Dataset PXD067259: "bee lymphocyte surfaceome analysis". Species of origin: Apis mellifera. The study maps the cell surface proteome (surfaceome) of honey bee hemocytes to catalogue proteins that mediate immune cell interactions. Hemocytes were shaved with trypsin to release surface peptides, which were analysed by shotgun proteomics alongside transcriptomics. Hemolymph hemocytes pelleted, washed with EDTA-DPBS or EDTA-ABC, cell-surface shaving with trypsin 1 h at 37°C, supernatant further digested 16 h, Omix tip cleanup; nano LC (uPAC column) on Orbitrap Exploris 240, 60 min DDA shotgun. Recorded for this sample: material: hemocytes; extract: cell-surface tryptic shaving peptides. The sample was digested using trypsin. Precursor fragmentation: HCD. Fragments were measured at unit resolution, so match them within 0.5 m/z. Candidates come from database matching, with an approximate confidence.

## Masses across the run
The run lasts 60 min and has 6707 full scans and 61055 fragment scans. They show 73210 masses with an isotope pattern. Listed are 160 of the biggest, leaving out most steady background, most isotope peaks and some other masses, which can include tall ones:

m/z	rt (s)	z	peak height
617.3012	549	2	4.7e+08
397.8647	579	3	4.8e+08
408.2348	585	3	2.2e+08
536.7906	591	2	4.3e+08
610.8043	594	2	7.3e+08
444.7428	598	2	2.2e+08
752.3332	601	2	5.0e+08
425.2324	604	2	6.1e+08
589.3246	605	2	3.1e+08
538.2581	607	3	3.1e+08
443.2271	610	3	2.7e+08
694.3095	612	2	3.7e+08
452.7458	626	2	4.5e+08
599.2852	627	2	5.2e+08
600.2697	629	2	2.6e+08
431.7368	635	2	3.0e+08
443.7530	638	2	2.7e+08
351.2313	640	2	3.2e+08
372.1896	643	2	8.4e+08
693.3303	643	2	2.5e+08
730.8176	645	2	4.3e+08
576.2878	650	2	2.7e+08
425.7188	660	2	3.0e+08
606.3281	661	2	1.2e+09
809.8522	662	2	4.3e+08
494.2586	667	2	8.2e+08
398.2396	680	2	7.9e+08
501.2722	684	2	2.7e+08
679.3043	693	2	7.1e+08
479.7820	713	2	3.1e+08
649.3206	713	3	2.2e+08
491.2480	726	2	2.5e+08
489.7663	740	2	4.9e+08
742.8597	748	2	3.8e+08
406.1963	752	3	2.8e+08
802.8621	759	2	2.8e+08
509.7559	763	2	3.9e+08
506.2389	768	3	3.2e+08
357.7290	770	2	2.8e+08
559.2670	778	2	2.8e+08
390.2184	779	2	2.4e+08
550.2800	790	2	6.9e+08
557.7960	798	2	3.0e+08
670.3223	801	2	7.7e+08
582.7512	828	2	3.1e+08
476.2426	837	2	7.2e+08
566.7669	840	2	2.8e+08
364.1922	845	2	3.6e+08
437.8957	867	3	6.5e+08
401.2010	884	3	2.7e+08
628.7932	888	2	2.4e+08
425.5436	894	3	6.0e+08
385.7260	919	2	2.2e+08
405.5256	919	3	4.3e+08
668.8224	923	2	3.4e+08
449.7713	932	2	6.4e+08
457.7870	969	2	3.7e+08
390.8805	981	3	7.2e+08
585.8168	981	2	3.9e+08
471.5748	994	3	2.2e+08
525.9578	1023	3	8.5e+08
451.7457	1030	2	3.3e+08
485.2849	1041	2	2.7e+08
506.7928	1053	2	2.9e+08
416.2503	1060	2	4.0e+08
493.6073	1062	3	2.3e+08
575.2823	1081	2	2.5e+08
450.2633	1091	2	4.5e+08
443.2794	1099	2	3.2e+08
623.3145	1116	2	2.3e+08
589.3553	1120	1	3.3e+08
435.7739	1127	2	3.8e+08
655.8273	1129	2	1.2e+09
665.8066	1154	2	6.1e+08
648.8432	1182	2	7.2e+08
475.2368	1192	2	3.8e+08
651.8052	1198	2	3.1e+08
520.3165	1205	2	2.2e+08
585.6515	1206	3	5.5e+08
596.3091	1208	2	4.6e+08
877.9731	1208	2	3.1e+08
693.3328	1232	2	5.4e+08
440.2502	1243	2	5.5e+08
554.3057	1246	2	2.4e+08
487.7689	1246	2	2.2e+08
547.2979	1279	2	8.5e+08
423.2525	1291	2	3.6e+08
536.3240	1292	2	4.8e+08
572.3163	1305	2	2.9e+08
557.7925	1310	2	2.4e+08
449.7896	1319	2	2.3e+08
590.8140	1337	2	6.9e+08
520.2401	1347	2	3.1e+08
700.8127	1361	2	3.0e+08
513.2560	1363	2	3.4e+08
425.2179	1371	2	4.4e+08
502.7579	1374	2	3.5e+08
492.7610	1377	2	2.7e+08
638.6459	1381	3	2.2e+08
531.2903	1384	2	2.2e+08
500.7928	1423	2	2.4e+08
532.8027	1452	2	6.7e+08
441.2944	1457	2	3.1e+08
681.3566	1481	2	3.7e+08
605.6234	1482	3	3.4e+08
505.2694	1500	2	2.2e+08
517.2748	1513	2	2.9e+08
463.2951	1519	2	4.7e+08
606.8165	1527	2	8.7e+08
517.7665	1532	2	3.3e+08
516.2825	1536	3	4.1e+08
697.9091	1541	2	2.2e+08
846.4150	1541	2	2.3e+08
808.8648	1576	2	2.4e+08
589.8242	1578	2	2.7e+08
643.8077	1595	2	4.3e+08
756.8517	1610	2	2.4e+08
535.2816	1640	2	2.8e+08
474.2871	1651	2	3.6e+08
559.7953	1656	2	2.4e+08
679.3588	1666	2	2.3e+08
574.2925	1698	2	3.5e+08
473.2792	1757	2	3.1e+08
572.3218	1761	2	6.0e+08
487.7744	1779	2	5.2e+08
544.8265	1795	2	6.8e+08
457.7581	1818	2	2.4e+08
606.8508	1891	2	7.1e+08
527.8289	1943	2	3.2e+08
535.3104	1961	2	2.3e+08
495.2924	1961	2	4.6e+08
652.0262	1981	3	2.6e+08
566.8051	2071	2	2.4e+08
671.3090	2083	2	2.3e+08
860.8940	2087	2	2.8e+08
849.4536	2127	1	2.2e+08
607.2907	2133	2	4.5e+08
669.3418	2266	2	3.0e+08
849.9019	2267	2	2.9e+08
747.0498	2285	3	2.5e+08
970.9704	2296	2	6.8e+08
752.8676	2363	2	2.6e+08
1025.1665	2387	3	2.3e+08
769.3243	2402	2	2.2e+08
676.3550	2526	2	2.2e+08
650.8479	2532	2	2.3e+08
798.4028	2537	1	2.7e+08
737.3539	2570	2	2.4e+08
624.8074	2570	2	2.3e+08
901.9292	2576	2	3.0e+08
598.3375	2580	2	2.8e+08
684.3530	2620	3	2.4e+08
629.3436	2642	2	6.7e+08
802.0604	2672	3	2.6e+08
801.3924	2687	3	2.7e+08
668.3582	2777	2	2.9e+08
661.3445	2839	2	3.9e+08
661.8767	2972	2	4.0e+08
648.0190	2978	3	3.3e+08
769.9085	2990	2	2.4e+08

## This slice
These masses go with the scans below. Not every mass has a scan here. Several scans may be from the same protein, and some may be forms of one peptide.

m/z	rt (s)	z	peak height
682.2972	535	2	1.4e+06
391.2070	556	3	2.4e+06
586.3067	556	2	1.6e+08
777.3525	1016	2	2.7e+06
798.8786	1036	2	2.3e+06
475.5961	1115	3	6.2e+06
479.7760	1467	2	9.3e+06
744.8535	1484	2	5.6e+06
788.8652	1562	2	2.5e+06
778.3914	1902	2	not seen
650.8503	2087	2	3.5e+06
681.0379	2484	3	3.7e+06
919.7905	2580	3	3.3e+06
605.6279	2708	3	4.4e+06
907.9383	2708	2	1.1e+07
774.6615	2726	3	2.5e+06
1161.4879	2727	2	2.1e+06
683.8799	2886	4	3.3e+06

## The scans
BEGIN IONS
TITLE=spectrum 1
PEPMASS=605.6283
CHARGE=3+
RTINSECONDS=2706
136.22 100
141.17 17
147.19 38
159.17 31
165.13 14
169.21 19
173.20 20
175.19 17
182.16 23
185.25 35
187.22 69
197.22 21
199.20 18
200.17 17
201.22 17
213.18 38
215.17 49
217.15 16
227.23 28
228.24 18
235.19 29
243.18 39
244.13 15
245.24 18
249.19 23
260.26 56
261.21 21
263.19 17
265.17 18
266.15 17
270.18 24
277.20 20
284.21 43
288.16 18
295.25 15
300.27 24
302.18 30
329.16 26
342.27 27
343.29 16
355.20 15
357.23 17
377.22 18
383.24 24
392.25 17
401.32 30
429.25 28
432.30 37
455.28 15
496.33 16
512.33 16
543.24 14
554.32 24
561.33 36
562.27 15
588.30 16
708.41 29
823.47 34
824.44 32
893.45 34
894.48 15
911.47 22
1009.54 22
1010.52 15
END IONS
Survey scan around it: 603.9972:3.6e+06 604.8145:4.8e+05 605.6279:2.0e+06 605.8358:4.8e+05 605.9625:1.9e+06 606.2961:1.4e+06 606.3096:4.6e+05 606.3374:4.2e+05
Top hit: ITSVLEYGEDFEGDLK
Estimated confidence: 0.99
Could also be: n/a
Labelled peaks: 136.22 imm(Y), 147.19 y1, 187.22 a2, 197.22 b2-H2O, 215.17 b2, 243.18 y2-NH3, 260.26 y2, 284.21 b3-H2O, 302.18 b3, 357.23 y3-H2O, 383.24 b4-H2O, 401.32 b4, 432.30 y4, 496.33 b5-H2O or y9-H2O++, 554.32 b10++, 561.33 y5, 562.27 y5 isotope, 708.41 y6, 823.47 y7, 1009.54 y9, 1010.52 y9 isotope

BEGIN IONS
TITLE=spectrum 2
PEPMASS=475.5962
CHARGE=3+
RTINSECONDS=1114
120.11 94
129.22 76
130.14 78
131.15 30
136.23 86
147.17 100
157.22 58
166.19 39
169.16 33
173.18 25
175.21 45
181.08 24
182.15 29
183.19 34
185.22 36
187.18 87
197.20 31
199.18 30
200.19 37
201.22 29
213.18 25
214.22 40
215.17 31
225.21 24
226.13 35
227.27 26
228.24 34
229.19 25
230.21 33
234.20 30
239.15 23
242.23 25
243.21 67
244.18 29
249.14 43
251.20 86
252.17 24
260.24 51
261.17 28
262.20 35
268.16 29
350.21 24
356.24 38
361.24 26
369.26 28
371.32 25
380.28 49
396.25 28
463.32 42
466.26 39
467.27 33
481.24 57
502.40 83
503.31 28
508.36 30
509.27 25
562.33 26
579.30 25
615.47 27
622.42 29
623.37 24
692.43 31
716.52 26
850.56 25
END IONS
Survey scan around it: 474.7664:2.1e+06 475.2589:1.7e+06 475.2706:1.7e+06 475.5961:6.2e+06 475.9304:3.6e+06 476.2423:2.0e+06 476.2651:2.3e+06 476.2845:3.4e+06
Top hit: IHETVETINQLK
Estimated confidence: 0.99
Could also be: n/a
Labelled peaks: 147.17 y1, 242.23 y2-H2O, 251.20 b2, 260.24 y2, 371.32 y3-NH3, 380.28 b3, 463.32 b4-H2O, 481.24 b4, 502.40 y4, 503.31 y4 isotope, 562.33 b5-H2O, 615.47 y5, 716.52 y6

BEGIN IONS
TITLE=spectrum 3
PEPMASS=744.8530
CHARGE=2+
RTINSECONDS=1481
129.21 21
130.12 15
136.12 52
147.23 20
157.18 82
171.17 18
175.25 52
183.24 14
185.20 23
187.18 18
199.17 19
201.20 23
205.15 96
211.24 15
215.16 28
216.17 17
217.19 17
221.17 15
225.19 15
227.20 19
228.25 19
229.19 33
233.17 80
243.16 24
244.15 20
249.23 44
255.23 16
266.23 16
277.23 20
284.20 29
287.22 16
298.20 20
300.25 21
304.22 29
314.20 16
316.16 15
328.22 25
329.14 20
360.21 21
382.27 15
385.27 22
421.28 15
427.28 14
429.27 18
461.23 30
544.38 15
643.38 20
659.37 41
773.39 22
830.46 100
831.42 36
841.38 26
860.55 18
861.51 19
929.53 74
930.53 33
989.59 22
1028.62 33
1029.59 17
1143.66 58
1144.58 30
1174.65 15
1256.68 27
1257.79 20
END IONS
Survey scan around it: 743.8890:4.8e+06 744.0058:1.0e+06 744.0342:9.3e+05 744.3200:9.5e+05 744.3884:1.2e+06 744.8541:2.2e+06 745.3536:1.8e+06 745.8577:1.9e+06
Top hit: TMIDVVGNPEEER
Estimated confidence: 0.99
Could also be: n/a
Labelled peaks: 157.18 y1-H2O, 175.25 y1, 205.15 a2, 215.16 b2-H2O, 233.17 b2, 287.22 y2-NH3, 304.22 y2, 328.22 b3-H2O, 461.23 b4, 659.37 y5 or b6, 773.39 y6, 830.46 y7, 831.42 y7 isotope, 929.53 y8, 930.53 y8 isotope, 1028.62 y9, 1029.59 y9 isotope, 1143.66 y10, 1144.58 y10 isotope, 1256.68 y11, 1257.79 y11 isotope

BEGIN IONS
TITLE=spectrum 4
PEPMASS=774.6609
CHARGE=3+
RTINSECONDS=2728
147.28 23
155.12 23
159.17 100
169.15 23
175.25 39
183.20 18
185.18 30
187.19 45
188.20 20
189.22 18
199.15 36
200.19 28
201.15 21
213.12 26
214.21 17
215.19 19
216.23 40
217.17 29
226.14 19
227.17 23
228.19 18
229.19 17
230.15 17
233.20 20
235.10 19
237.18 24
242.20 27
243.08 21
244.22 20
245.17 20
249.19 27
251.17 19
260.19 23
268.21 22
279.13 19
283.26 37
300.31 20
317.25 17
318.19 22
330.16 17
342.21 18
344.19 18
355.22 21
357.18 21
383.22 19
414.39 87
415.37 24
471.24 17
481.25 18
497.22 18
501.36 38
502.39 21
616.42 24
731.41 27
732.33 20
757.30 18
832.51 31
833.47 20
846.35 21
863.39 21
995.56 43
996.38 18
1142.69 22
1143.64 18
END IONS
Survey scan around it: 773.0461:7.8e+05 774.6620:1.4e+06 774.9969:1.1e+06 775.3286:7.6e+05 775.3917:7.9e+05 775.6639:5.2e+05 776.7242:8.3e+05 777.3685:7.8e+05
Top hit: NTGAGSDEMWMFYTDDSPGIK
Estimated confidence: 0.99
Could also be: n/a
Labelled peaks: 147.28 y1, 159.17 imm(W), 199.15 b2-NH3, 216.23 b2, 245.17 a3, 260.19 y2, 300.31 y3-NH3, 317.25 y3, 344.19 b4, 383.22 b5-H2O, 414.39 y4, 415.37 y4 isotope, 471.24 b6-NH3, 501.36 y5, 616.42 y6, 731.41 y7, 832.51 y8, 833.47 y8 isotope, 846.35 b9-NH3, 863.39 b9, 995.56 y9, 996.38 y9 isotope, 1142.69 y10, 1143.64 y10 isotope

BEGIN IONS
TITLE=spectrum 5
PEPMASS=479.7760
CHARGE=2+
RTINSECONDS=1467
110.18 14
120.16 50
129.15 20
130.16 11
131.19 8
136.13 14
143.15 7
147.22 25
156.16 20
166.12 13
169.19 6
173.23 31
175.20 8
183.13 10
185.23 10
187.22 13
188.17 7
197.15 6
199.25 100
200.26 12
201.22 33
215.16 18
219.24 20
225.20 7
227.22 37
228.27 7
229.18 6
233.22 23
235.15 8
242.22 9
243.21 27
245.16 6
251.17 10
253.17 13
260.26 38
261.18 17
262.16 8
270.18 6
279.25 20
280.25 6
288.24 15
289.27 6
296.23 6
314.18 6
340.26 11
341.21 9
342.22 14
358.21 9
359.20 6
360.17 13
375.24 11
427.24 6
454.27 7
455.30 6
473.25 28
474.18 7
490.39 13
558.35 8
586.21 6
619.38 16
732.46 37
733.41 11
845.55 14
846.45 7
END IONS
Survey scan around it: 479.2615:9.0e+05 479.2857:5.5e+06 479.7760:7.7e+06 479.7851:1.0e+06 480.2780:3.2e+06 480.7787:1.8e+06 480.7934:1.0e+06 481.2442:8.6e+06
Top hit: ILLEDDIK
Estimated confidence: 0.99
Could also be: n/a
Labelled peaks: 129.15 y1-H2O, 147.22 y1, 199.25 a2, 227.22 b2, 242.22 y2-H2O, 243.21 y2-NH3, 260.26 y2, 340.26 b3, 375.24 y3, 473.25 y4-NH3, 474.18 y4-NH3 isotope, 490.39 y4, 619.38 y5, 732.46 y6, 733.41 y6 isotope, 845.55 y7, 846.45 y7 isotope

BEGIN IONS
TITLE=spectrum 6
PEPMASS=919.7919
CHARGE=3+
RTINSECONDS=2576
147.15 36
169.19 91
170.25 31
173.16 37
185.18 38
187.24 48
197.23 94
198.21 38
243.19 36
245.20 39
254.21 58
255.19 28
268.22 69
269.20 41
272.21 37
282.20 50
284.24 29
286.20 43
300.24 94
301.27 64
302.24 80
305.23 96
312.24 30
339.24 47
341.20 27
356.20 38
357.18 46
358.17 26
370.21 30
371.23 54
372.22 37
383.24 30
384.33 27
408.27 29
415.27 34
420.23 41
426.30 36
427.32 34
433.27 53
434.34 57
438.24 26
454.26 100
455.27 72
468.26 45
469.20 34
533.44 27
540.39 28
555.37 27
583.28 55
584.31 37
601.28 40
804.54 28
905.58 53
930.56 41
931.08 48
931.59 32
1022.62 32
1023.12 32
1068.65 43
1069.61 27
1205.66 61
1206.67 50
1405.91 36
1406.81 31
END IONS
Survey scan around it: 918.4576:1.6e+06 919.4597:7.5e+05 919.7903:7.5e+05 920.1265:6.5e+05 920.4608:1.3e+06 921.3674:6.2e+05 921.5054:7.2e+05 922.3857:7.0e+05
Top hit: EGIGDEIPSPGSNVTVHYTGTLLDGTK
Estimated confidence: 0.99
Could also be: n/a
Labelled peaks: 147.15 y1, 187.24 b2, 272.21 a3, 282.20 b3-H2O, 300.24 b3, 305.23 y3, 339.24 b4-H2O, 357.18 b4, 420.23 y4, 454.26 b5-H2O, 533.44 y5, 540.39 y15+++, 583.28 b6-H2O, 601.28 b6, 804.54 y8, 905.58 y9, 930.56 y18++, 1022.62 y20++, 1068.65 y10, 1069.61 y10 isotope, 1205.66 y11, 1206.67 y11 isotope, 1405.91 y13, 1406.81 y13 isotope

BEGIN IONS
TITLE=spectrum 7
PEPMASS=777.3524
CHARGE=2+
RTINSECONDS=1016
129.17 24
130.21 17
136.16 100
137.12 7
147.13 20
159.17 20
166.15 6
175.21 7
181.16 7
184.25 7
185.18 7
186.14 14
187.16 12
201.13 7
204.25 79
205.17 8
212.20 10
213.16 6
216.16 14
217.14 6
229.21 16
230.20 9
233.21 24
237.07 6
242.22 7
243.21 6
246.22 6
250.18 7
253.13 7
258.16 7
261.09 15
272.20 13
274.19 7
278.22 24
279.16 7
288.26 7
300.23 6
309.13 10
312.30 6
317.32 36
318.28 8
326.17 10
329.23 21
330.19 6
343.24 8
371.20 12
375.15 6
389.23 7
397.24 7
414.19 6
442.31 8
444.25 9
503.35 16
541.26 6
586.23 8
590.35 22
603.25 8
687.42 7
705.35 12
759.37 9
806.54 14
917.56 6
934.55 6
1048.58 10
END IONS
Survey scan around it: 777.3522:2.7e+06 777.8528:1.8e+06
Top hit: YNNNNQTDSWLGK
Estimated confidence: 0.99
Could also be: n/a
Labelled peaks: 129.17 y1-H2O, 147.13 y1, 159.17 imm(W), 186.14 y2-H2O, 204.25 y2, 250.18 a2, 261.09 b2-NH3, 278.22 b2, 300.23 y3-NH3, 317.32 y3, 375.15 b3-NH3, 503.35 y4, 590.35 y5, 603.25 b5-NH3, 687.42 y6-H2O, 705.35 y6, 806.54 y7, 917.56 y8-NH3, 934.55 y8, 1048.58 y9

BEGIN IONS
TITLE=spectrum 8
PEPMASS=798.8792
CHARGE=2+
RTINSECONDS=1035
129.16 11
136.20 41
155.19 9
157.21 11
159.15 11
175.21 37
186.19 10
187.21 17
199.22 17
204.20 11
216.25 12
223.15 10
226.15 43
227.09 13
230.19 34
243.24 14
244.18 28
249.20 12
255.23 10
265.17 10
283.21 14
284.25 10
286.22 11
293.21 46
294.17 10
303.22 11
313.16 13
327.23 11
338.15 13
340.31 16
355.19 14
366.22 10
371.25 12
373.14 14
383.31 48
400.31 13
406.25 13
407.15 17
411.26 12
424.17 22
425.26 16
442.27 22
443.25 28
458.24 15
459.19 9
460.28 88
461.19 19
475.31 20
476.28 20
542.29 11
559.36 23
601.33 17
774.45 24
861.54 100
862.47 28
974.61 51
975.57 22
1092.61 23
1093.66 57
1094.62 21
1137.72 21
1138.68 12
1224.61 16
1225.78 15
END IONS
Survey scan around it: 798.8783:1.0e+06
Top hit: ENESYISSQVPSTR
Estimated confidence: 0.99
Could also be: n/a
Labelled peaks: 136.20 imm(Y), 157.21 y1-H2O, 175.21 y1, 216.25 a2, 226.15 b2-H2O, 244.18 b2, 355.19 b3-H2O, 373.14 b3, 442.27 b4-H2O or y4-H2O, 443.25 b4-NH3, 460.28 b4 or y4, 559.36 y5, 774.45 y7, 861.54 y8, 862.47 y8 isotope, 974.61 y9, 975.57 y9 isotope, 1137.72 y10, 1138.68 y10 isotope, 1224.61 y11, 1225.78 y11 isotope

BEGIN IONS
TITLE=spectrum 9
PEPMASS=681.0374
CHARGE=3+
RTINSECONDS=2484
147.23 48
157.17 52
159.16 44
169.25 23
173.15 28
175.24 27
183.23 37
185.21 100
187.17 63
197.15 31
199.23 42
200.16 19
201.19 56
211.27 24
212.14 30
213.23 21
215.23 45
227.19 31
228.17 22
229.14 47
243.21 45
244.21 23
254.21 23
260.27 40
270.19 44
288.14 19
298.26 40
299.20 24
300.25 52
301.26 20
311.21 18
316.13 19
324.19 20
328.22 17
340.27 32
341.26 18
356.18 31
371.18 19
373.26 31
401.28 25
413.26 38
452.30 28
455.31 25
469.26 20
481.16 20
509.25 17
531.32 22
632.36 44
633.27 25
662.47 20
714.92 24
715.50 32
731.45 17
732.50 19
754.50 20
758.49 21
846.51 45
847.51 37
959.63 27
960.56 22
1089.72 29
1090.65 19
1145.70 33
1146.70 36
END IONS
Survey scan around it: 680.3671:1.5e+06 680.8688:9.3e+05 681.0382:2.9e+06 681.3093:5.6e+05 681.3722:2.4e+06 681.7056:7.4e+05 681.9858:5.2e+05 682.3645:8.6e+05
Top hit: [Acetyl]-AAIDISPNKDGGVMKEIIK
Estimated confidence: 0.99
Could also be: n/a
Labelled peaks: 147.23 y1, 157.17 a2, 185.21 b2, 187.17 y3++, 260.27 y2, 270.19 a3, 298.26 b3, 373.26 y3, 413.26 b4, 714.92 y13++, 758.49 y14++, 1089.72 y10, 1090.65 y10 isotope

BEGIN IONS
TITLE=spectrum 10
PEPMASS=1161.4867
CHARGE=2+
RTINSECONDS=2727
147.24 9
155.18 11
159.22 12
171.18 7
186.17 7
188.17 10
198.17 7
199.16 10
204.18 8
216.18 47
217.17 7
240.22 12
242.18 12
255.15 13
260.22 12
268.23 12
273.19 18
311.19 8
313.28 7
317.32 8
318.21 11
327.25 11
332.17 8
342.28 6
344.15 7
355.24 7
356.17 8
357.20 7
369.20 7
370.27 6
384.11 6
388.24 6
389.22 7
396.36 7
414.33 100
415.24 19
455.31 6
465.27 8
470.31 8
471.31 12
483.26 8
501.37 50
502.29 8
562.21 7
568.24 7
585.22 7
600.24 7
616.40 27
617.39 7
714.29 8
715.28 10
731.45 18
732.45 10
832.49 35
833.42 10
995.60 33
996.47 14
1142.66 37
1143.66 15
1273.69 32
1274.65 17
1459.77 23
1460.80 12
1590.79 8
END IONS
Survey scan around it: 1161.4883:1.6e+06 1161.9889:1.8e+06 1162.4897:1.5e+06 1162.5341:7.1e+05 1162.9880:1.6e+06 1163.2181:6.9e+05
Same neutral mass as scan 4, at another charge and at about the same time. The peaks in common include that scan's y3, y4, y5, y6, y7, y8, y9 and y10.
Top hit: NTGAGSDEMWMFYTDDSPGIK
Estimated confidence: 0.99
Could also be: n/a
Labelled peaks: 147.24 y1, 159.22 imm(W), 188.17 a2, 198.17 b2-H2O, 199.16 b2-NH3, 216.18 b2, 242.18 y2-H2O, 255.15 b3-H2O, 260.22 y2, 273.19 b3, 317.32 y3, 327.25 b4-NH3, 344.15 b4, 384.11 b5-NH3, 396.36 y4-H2O, 414.33 y4, 415.24 y4 isotope, 470.31 b6-H2O, 471.31 b6-NH3, 501.37 y5, 502.29 y5 isotope, 585.22 b7-H2O, 616.40 y6, 617.39 y6 isotope, 714.29 b8-H2O, 715.28 b8-NH3, 731.45 y7, 832.49 y8, 833.42 y8 isotope, 995.60 y9, 996.47 y9 isotope, 1142.66 y10, 1143.66 y10 isotope, 1273.69 y11, 1274.65 y11 isotope, 1459.77 y12, 1460.80 y12 isotope, 1590.79 y13

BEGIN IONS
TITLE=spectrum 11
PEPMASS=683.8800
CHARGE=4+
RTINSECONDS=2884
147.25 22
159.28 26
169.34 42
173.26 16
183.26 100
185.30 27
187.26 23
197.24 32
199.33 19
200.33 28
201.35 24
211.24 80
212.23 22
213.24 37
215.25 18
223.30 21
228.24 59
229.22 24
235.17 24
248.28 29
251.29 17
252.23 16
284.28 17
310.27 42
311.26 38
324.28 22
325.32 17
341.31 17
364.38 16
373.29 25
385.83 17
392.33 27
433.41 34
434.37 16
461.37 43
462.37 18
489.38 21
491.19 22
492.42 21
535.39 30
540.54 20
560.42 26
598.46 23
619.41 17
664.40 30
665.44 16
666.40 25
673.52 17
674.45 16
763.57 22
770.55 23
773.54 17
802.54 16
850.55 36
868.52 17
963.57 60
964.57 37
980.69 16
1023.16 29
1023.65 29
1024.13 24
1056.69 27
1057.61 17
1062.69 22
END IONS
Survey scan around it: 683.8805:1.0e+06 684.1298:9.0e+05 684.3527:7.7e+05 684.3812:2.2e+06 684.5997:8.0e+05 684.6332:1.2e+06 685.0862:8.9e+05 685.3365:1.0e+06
Top hit: LNPLLHPPDPIVINHVISVEGTETK
Estimated confidence: 0.99
Could also be: n/a
Labelled peaks: 147.25 y1, 200.33 a2, 211.24 b2-NH3, 228.24 b2, 248.28 y2, 461.37 y4-NH3, 462.37 y4-NH3 isotope, 535.39 y5, 664.40 y6, 665.44 y6 isotope, 763.57 y7 or y14++, 850.55 y8, 963.57 y9, 964.57 y9 isotope, 1023.16 y19++, 1062.69 y10

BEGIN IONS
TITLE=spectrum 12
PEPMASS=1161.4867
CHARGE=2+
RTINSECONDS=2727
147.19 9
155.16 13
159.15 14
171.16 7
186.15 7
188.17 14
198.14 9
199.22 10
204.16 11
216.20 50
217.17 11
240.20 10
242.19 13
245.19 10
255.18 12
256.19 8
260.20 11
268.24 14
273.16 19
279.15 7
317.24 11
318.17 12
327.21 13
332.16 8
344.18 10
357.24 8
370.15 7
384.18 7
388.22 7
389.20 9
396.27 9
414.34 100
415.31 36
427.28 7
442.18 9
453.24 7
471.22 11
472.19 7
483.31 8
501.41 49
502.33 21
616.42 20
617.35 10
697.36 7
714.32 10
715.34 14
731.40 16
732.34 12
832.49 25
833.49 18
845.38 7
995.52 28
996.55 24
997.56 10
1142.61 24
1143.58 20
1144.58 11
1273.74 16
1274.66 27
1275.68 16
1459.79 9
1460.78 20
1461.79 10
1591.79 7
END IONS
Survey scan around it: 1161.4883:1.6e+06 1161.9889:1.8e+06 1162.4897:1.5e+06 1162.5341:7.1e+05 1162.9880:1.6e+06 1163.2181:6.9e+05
Same precursor as scan 10 and at about the same time. The peaks in common include scan 10's y5, y6, y7, y8, y9, y10, y11 and y12.
Top hit: NTGAGSDEMWMFYTDDSPGIK
Estimated confidence: 0.99
Could also be: n/a
Labelled peaks: 147.19 y1, 159.15 imm(W), 188.17 a2, 198.14 b2-H2O, 199.22 b2-NH3, 216.20 b2, 242.19 y2-H2O, 245.19 a3, 255.18 b3-H2O, 260.20 y2, 273.16 b3, 317.24 y3, 327.21 b4-NH3, 344.18 b4, 384.18 b5-NH3, 396.27 y4-H2O, 414.34 y4, 415.31 y4 isotope, 471.22 b6-NH3, 483.31 y5-H2O, 501.41 y5, 502.33 y5 isotope, 616.42 y6, 617.35 y6 isotope, 714.32 b8-H2O, 715.34 b8-NH3, 731.40 y7, 732.34 b8, 832.49 y8, 833.49 y8 isotope, 845.38 b9-H2O, 995.52 y9, 1142.61 y10, 1143.58 y10 isotope, 1273.74 y11, 1459.79 y12, 1591.79 b14

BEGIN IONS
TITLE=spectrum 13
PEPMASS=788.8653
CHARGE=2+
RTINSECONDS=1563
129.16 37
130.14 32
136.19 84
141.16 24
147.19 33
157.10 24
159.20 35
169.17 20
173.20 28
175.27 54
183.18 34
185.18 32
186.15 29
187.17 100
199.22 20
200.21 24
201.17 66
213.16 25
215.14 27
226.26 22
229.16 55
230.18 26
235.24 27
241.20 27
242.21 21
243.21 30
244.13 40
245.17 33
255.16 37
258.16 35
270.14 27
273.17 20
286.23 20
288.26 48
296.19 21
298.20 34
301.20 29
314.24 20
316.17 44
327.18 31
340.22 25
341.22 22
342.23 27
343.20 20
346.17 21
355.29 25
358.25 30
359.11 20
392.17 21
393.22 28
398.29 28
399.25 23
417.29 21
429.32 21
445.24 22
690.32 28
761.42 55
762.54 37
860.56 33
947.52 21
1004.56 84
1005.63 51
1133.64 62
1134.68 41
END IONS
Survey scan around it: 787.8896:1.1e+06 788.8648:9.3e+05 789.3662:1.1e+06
Top hit: AGEGEEGSVASWELR
Estimated confidence: 0.99
Could also be: n/a
Labelled peaks: 129.16 b2, 157.10 y1-H2O, 159.20 imm(W), 175.27 y1, 258.16 b3, 288.26 y2, 417.29 y3, 690.32 y5, 761.42 y6, 860.56 y7, 947.52 y8, 1004.56 y9, 1005.63 y9 isotope, 1133.64 y10, 1134.68 y10 isotope

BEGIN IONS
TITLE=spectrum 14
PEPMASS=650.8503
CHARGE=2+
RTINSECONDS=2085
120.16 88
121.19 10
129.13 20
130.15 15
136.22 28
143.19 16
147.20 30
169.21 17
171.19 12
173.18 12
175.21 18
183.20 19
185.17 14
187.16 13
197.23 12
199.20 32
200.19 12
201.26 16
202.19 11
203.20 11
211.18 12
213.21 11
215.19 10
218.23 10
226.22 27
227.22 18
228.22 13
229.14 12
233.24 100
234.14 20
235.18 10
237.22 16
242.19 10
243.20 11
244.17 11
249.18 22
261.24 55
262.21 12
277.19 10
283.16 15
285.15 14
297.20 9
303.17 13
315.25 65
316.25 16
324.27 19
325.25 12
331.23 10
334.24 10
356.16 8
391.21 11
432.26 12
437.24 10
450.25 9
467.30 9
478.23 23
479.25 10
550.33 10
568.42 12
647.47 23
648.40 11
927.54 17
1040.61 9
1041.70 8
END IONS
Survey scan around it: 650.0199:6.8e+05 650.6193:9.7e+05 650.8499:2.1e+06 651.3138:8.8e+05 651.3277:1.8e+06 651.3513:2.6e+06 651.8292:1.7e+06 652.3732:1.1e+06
Top hit: IFISNTFYPAK
Estimated confidence: 0.99
Could also be: n/a
Labelled peaks: 120.16 imm(F), 129.13 y1-H2O, 136.22 imm(Y), 147.20 y1, 218.23 y2, 233.24 a2, 243.20 b2-H2O, 261.24 b2, 315.25 y3, 478.23 y4, 479.25 y4 isotope, 927.54 y8, 1040.61 y9

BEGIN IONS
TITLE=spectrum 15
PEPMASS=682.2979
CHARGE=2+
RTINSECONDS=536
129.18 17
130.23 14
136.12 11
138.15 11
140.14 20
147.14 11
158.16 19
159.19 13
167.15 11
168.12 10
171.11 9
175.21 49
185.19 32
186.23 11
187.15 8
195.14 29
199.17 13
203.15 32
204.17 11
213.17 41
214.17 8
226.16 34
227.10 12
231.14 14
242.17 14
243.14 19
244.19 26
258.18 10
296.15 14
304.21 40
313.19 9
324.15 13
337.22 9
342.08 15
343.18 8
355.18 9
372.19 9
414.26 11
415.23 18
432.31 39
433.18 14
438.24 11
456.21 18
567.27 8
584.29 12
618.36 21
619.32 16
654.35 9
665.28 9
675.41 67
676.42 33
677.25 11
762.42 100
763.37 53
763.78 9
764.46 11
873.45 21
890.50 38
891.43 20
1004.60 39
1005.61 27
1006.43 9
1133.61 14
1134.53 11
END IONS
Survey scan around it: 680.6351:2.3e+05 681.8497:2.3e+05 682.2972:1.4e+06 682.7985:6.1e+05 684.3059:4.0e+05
Top hit: ETENQSGWQER
Estimated confidence: 0.99
Could also be: n/a
Labelled peaks: 158.16 y1-NH3, 159.19 imm(W), 175.21 y1, 203.15 a2, 213.17 b2-H2O, 231.14 b2, 304.21 y2, 414.26 y3-H2O, 415.23 y3-NH3, 432.31 y3, 433.18 y3 isotope, 456.21 b4-H2O, 567.27 y9++, 584.29 b5-H2O, 618.36 y4, 675.41 y5, 676.42 y5 isotope, 762.42 y6, 763.37 y6 isotope, 873.45 y7-NH3, 890.50 y7, 891.43 y7 isotope, 1004.60 y8, 1005.61 y8 isotope, 1133.61 y9, 1134.53 y9 isotope

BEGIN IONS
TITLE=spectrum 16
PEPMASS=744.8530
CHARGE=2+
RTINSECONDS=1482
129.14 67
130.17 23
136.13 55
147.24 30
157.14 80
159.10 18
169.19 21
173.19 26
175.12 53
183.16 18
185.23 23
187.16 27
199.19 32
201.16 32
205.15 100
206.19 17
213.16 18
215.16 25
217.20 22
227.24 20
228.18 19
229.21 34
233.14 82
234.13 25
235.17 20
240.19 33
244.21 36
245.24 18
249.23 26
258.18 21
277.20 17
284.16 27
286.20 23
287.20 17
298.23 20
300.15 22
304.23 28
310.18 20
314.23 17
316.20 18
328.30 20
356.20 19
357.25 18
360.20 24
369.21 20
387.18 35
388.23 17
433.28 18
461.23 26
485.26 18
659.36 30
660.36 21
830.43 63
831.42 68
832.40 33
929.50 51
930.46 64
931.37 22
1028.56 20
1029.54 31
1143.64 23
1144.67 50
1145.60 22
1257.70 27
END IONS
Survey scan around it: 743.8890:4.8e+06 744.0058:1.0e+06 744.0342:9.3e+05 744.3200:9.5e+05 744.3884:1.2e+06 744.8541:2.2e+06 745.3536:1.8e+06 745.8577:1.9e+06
Same precursor as scan 3 and at about the same time. Shared peaks include that scan's b2, b4, y1, y2, y7, y8, y9 and y10.
Top hit: TMIDVVGNPEEER
Estimated confidence: 0.99
Could also be: n/a
Labelled peaks: 157.14 y1-H2O, 175.12 y1, 205.15 a2, 215.16 b2-H2O, 233.14 b2, 286.20 y2-H2O, 304.23 y2, 328.30 b3-H2O, 387.18 y6++, 433.28 y3, 461.23 b4, 659.36 y5 or b6, 830.43 y7, 929.50 y8, 1028.56 y9, 1143.64 y10

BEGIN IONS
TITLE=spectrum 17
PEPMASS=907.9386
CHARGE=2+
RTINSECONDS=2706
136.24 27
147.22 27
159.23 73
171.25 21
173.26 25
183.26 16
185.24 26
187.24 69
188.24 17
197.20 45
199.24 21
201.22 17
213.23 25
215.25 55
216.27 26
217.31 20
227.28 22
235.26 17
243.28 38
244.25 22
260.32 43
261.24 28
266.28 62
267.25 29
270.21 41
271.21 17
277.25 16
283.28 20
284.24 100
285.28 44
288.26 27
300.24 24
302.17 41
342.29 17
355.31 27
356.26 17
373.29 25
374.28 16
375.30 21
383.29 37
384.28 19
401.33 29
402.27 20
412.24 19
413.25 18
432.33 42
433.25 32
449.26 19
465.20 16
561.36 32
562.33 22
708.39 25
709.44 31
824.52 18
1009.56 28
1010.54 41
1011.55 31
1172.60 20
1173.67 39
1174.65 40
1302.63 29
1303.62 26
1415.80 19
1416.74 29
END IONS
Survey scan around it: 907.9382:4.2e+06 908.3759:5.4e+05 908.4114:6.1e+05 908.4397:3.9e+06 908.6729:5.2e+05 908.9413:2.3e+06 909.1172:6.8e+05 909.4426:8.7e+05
The same neutral mass as scan 1, in a different charge state and at about the same time. Shared peaks include that scan's b3, b4, y1, y2, y4, y5, y6 and y9.
Top hit: ITSVLEYGEDFEGDLK
Estimated confidence: 0.99
Could also be: n/a
Labelled peaks: 136.24 imm(Y), 147.22 y1, 187.24 a2, 197.20 b2-H2O, 215.25 b2, 243.28 y2-NH3, 260.32 y2, 284.24 b3-H2O, 302.17 b3, 373.29 a4, 375.30 y3, 383.29 b4-H2O, 401.33 b4, 432.33 y4, 561.36 y5, 708.39 y6, 1009.56 y9, 1172.60 y10

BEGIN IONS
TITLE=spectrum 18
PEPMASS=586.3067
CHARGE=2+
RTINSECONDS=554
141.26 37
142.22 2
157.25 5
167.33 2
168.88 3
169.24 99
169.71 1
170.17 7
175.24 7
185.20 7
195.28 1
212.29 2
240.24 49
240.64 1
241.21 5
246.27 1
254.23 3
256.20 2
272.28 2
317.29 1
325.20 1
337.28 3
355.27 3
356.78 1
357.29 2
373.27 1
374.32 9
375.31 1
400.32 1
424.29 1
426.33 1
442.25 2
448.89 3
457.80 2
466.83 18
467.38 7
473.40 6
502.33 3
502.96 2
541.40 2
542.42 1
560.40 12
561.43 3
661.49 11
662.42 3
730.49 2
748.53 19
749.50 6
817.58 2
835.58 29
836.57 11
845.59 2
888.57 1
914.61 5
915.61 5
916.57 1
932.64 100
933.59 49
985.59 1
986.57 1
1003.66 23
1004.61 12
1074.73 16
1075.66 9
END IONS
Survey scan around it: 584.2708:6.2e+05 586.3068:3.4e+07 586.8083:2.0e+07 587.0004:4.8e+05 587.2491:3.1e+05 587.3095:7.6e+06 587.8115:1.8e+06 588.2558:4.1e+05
Top hit: PAAPSSTSVGAAR
Estimated confidence: 0.99
Could also be: n/a
Labelled peaks: 141.26 a2, 157.25 y1-H2O, 169.24 b2, 175.24 y1, 240.24 b3, 246.27 y2, 317.29 y3, 337.28 b4, 357.29 y4-NH3, 374.32 y4, 375.31 y4 isotope, 466.83 y10++, 473.40 y5, 502.33 y11++, 560.40 y6, 561.43 y6 isotope, 661.49 y7, 662.42 y7 isotope, 748.53 y8, 749.50 y8 isotope, 817.58 y9-H2O, 835.58 y9, 836.57 y9 isotope, 914.61 y10-H2O, 915.61 y10-NH3, 916.57 y10-NH3 isotope, 932.64 y10, 933.59 y10 isotope, 1003.66 y11, 1004.61 y11 isotope, 1074.73 y12, 1075.66 y12 isotope

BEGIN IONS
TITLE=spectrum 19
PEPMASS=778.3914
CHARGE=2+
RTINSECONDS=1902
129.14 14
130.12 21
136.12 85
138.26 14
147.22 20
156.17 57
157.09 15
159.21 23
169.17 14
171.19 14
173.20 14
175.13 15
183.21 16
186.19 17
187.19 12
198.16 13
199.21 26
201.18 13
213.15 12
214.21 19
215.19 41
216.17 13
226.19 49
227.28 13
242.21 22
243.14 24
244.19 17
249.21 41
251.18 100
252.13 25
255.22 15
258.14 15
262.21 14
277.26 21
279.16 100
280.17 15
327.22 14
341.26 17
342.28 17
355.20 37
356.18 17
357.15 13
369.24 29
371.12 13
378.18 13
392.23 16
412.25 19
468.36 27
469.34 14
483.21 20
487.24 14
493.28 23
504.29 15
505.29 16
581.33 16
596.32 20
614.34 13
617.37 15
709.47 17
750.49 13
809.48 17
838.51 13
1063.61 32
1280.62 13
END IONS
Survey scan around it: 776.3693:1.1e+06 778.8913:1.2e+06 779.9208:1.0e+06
Top hit: DYITPQEGALVNVH
Estimated confidence: 0.99
Could also be: n/a
Labelled peaks: 136.12 imm(Y), 156.17 y1, 251.18 a2, 255.22 y2, 279.16 b2, 355.20 y7++, 369.24 y3, 392.23 b3, 468.36 y4, 493.28 b4, 581.33 y5, 709.47 y7, 838.51 y8, 1063.61 y10

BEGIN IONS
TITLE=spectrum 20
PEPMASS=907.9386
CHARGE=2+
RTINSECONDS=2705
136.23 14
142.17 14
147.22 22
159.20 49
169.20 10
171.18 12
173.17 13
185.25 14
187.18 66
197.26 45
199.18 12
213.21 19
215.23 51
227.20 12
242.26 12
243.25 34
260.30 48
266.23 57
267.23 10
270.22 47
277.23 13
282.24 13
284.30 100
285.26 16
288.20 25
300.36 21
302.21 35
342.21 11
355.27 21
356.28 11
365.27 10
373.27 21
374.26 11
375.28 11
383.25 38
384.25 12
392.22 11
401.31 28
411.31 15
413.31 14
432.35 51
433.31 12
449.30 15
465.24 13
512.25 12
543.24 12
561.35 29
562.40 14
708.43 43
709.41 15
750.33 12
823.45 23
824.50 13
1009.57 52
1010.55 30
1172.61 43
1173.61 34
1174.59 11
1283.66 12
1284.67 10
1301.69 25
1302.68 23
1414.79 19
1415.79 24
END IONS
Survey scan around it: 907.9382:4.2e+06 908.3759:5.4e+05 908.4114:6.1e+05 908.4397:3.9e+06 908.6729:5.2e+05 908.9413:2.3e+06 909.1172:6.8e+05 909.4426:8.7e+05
Same precursor as scan 17 and at about the same time. Recurring here: scan 17's y1, y2, y3, y4, y5, y6, y9 and y10.
Top hit: ITSVLEYGEDFEGDLK
Estimated confidence: 0.99
Could also be: n/a
Labelled peaks: 136.23 imm(Y), 147.22 y1, 187.18 a2, 197.26 b2-H2O, 215.23 b2, 242.26 y2-H2O, 243.25 y2-NH3, 260.30 y2, 284.30 b3-H2O, 302.21 b3, 373.27 a4, 375.28 y3, 383.25 b4-H2O, 384.25 b4-H2O isotope, 401.31 b4, 432.35 y4, 433.31 y4 isotope, 561.35 y5, 562.40 y5 isotope, 708.43 y6, 709.41 y6 isotope, 823.45 y7, 824.50 y7 isotope, 1009.57 y9, 1010.55 y9 isotope, 1172.61 y10, 1173.61 y10 isotope, 1283.66 y11-H2O, 1284.67 y11-H2O isotope, 1301.69 y11, 1302.68 y11 isotope, 1414.79 y12

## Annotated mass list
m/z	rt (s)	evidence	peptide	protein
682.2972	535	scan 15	ETENQSGWQER	Atlastin (A0A7M7LPU2)
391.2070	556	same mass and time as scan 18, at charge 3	PAAPSSTSVGAAR	Protein transport protein Sec61 subunit beta (A0A7M7G6V6)
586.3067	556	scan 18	PAAPSSTSVGAAR	Protein transport protein Sec61 subunit beta (A0A7M7G6V6)
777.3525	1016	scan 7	YNNNNQTDSWLGK	Atlastin (A0A7M7LPU2)
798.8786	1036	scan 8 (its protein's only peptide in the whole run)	ENESYISSQVPSTR	Tumor protein p63-regulated gene 1-like protein isoform X1 (A0A7M7GU09) (rests on one peptide)
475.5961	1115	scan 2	IHETVETINQLK	Brahma-associated protein of 60 kDa isoform X1 (A0A7M7H309)
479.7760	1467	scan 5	ILLEDDIK	Atlastin (A0A7M7LPU2)
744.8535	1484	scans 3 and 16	TMIDVVGNPEEER	Brahma-associated protein of 60 kDa isoform X1 (A0A7M7H309)
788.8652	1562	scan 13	AGEGEEGSVASWELR	Brahma-associated protein of 60 kDa isoform X1 (A0A7M7H309)
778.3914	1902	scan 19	DYITPQEGALVNVH	peptidylprolyl isomerase (A0A7M7R5V9)
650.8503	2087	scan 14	IFISNTFYPAK	Brahma-associated protein of 60 kDa isoform X1 (A0A7M7H309)
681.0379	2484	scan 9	[Acetyl]-AAIDISPNKDGGVMKEIIK	peptidylprolyl isomerase (A0A7M7R5V9)
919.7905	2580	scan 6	EGIGDEIPSPGSNVTVHYTGTLLDGTK	peptidylprolyl isomerase (A0A7M7R5V9)
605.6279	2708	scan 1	ITSVLEYGEDFEGDLK	peptidylprolyl isomerase (A0A7M7R5V9)
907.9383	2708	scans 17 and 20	ITSVLEYGEDFEGDLK	peptidylprolyl isomerase (A0A7M7R5V9)
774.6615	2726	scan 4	NTGAGSDEMWMFYTDDSPGIK	Protein transport protein Sec61 subunit beta (A0A7M7G6V6)
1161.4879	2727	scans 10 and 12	NTGAGSDEMWMFYTDDSPGIK	Protein transport protein Sec61 subunit beta (A0A7M7G6V6)
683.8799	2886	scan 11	LNPLLHPPDPIVINHVISVEGTETK	Brahma-associated protein of 60 kDa isoform X1 (A0A7M7H309)

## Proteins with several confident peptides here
- Scans 1, 6, 9, 17, 19 and 20: 4 peptides of peptidylprolyl isomerase (412287, A0A7M7R5V9). These scans cover residues 2-47, 141-154 and 276-291 of its 459 residues.
- Scans 2, 3, 11, 13, 14 and 16: 5 peptides of Brahma-associated protein of 60 kDa isoform X1 (552582, A0A7M7H309). These scans cover residues 171-181, 183-197, 345-369, 408-419 and 449-461 of its 499 residues.
- Scans 4, 10, 12 and 18: 2 peptides of Protein transport protein Sec61 subunit beta (724188, A0A7M7G6V6). These scans cover residues 2-14 and 45-65 of its 94 residues.
- Scans 5, 7 and 15: 3 peptides of Atlastin (550886, A0A7M7LPU2). These scans cover residues 73-83, 124-131 and 163-175 of its 633 residues.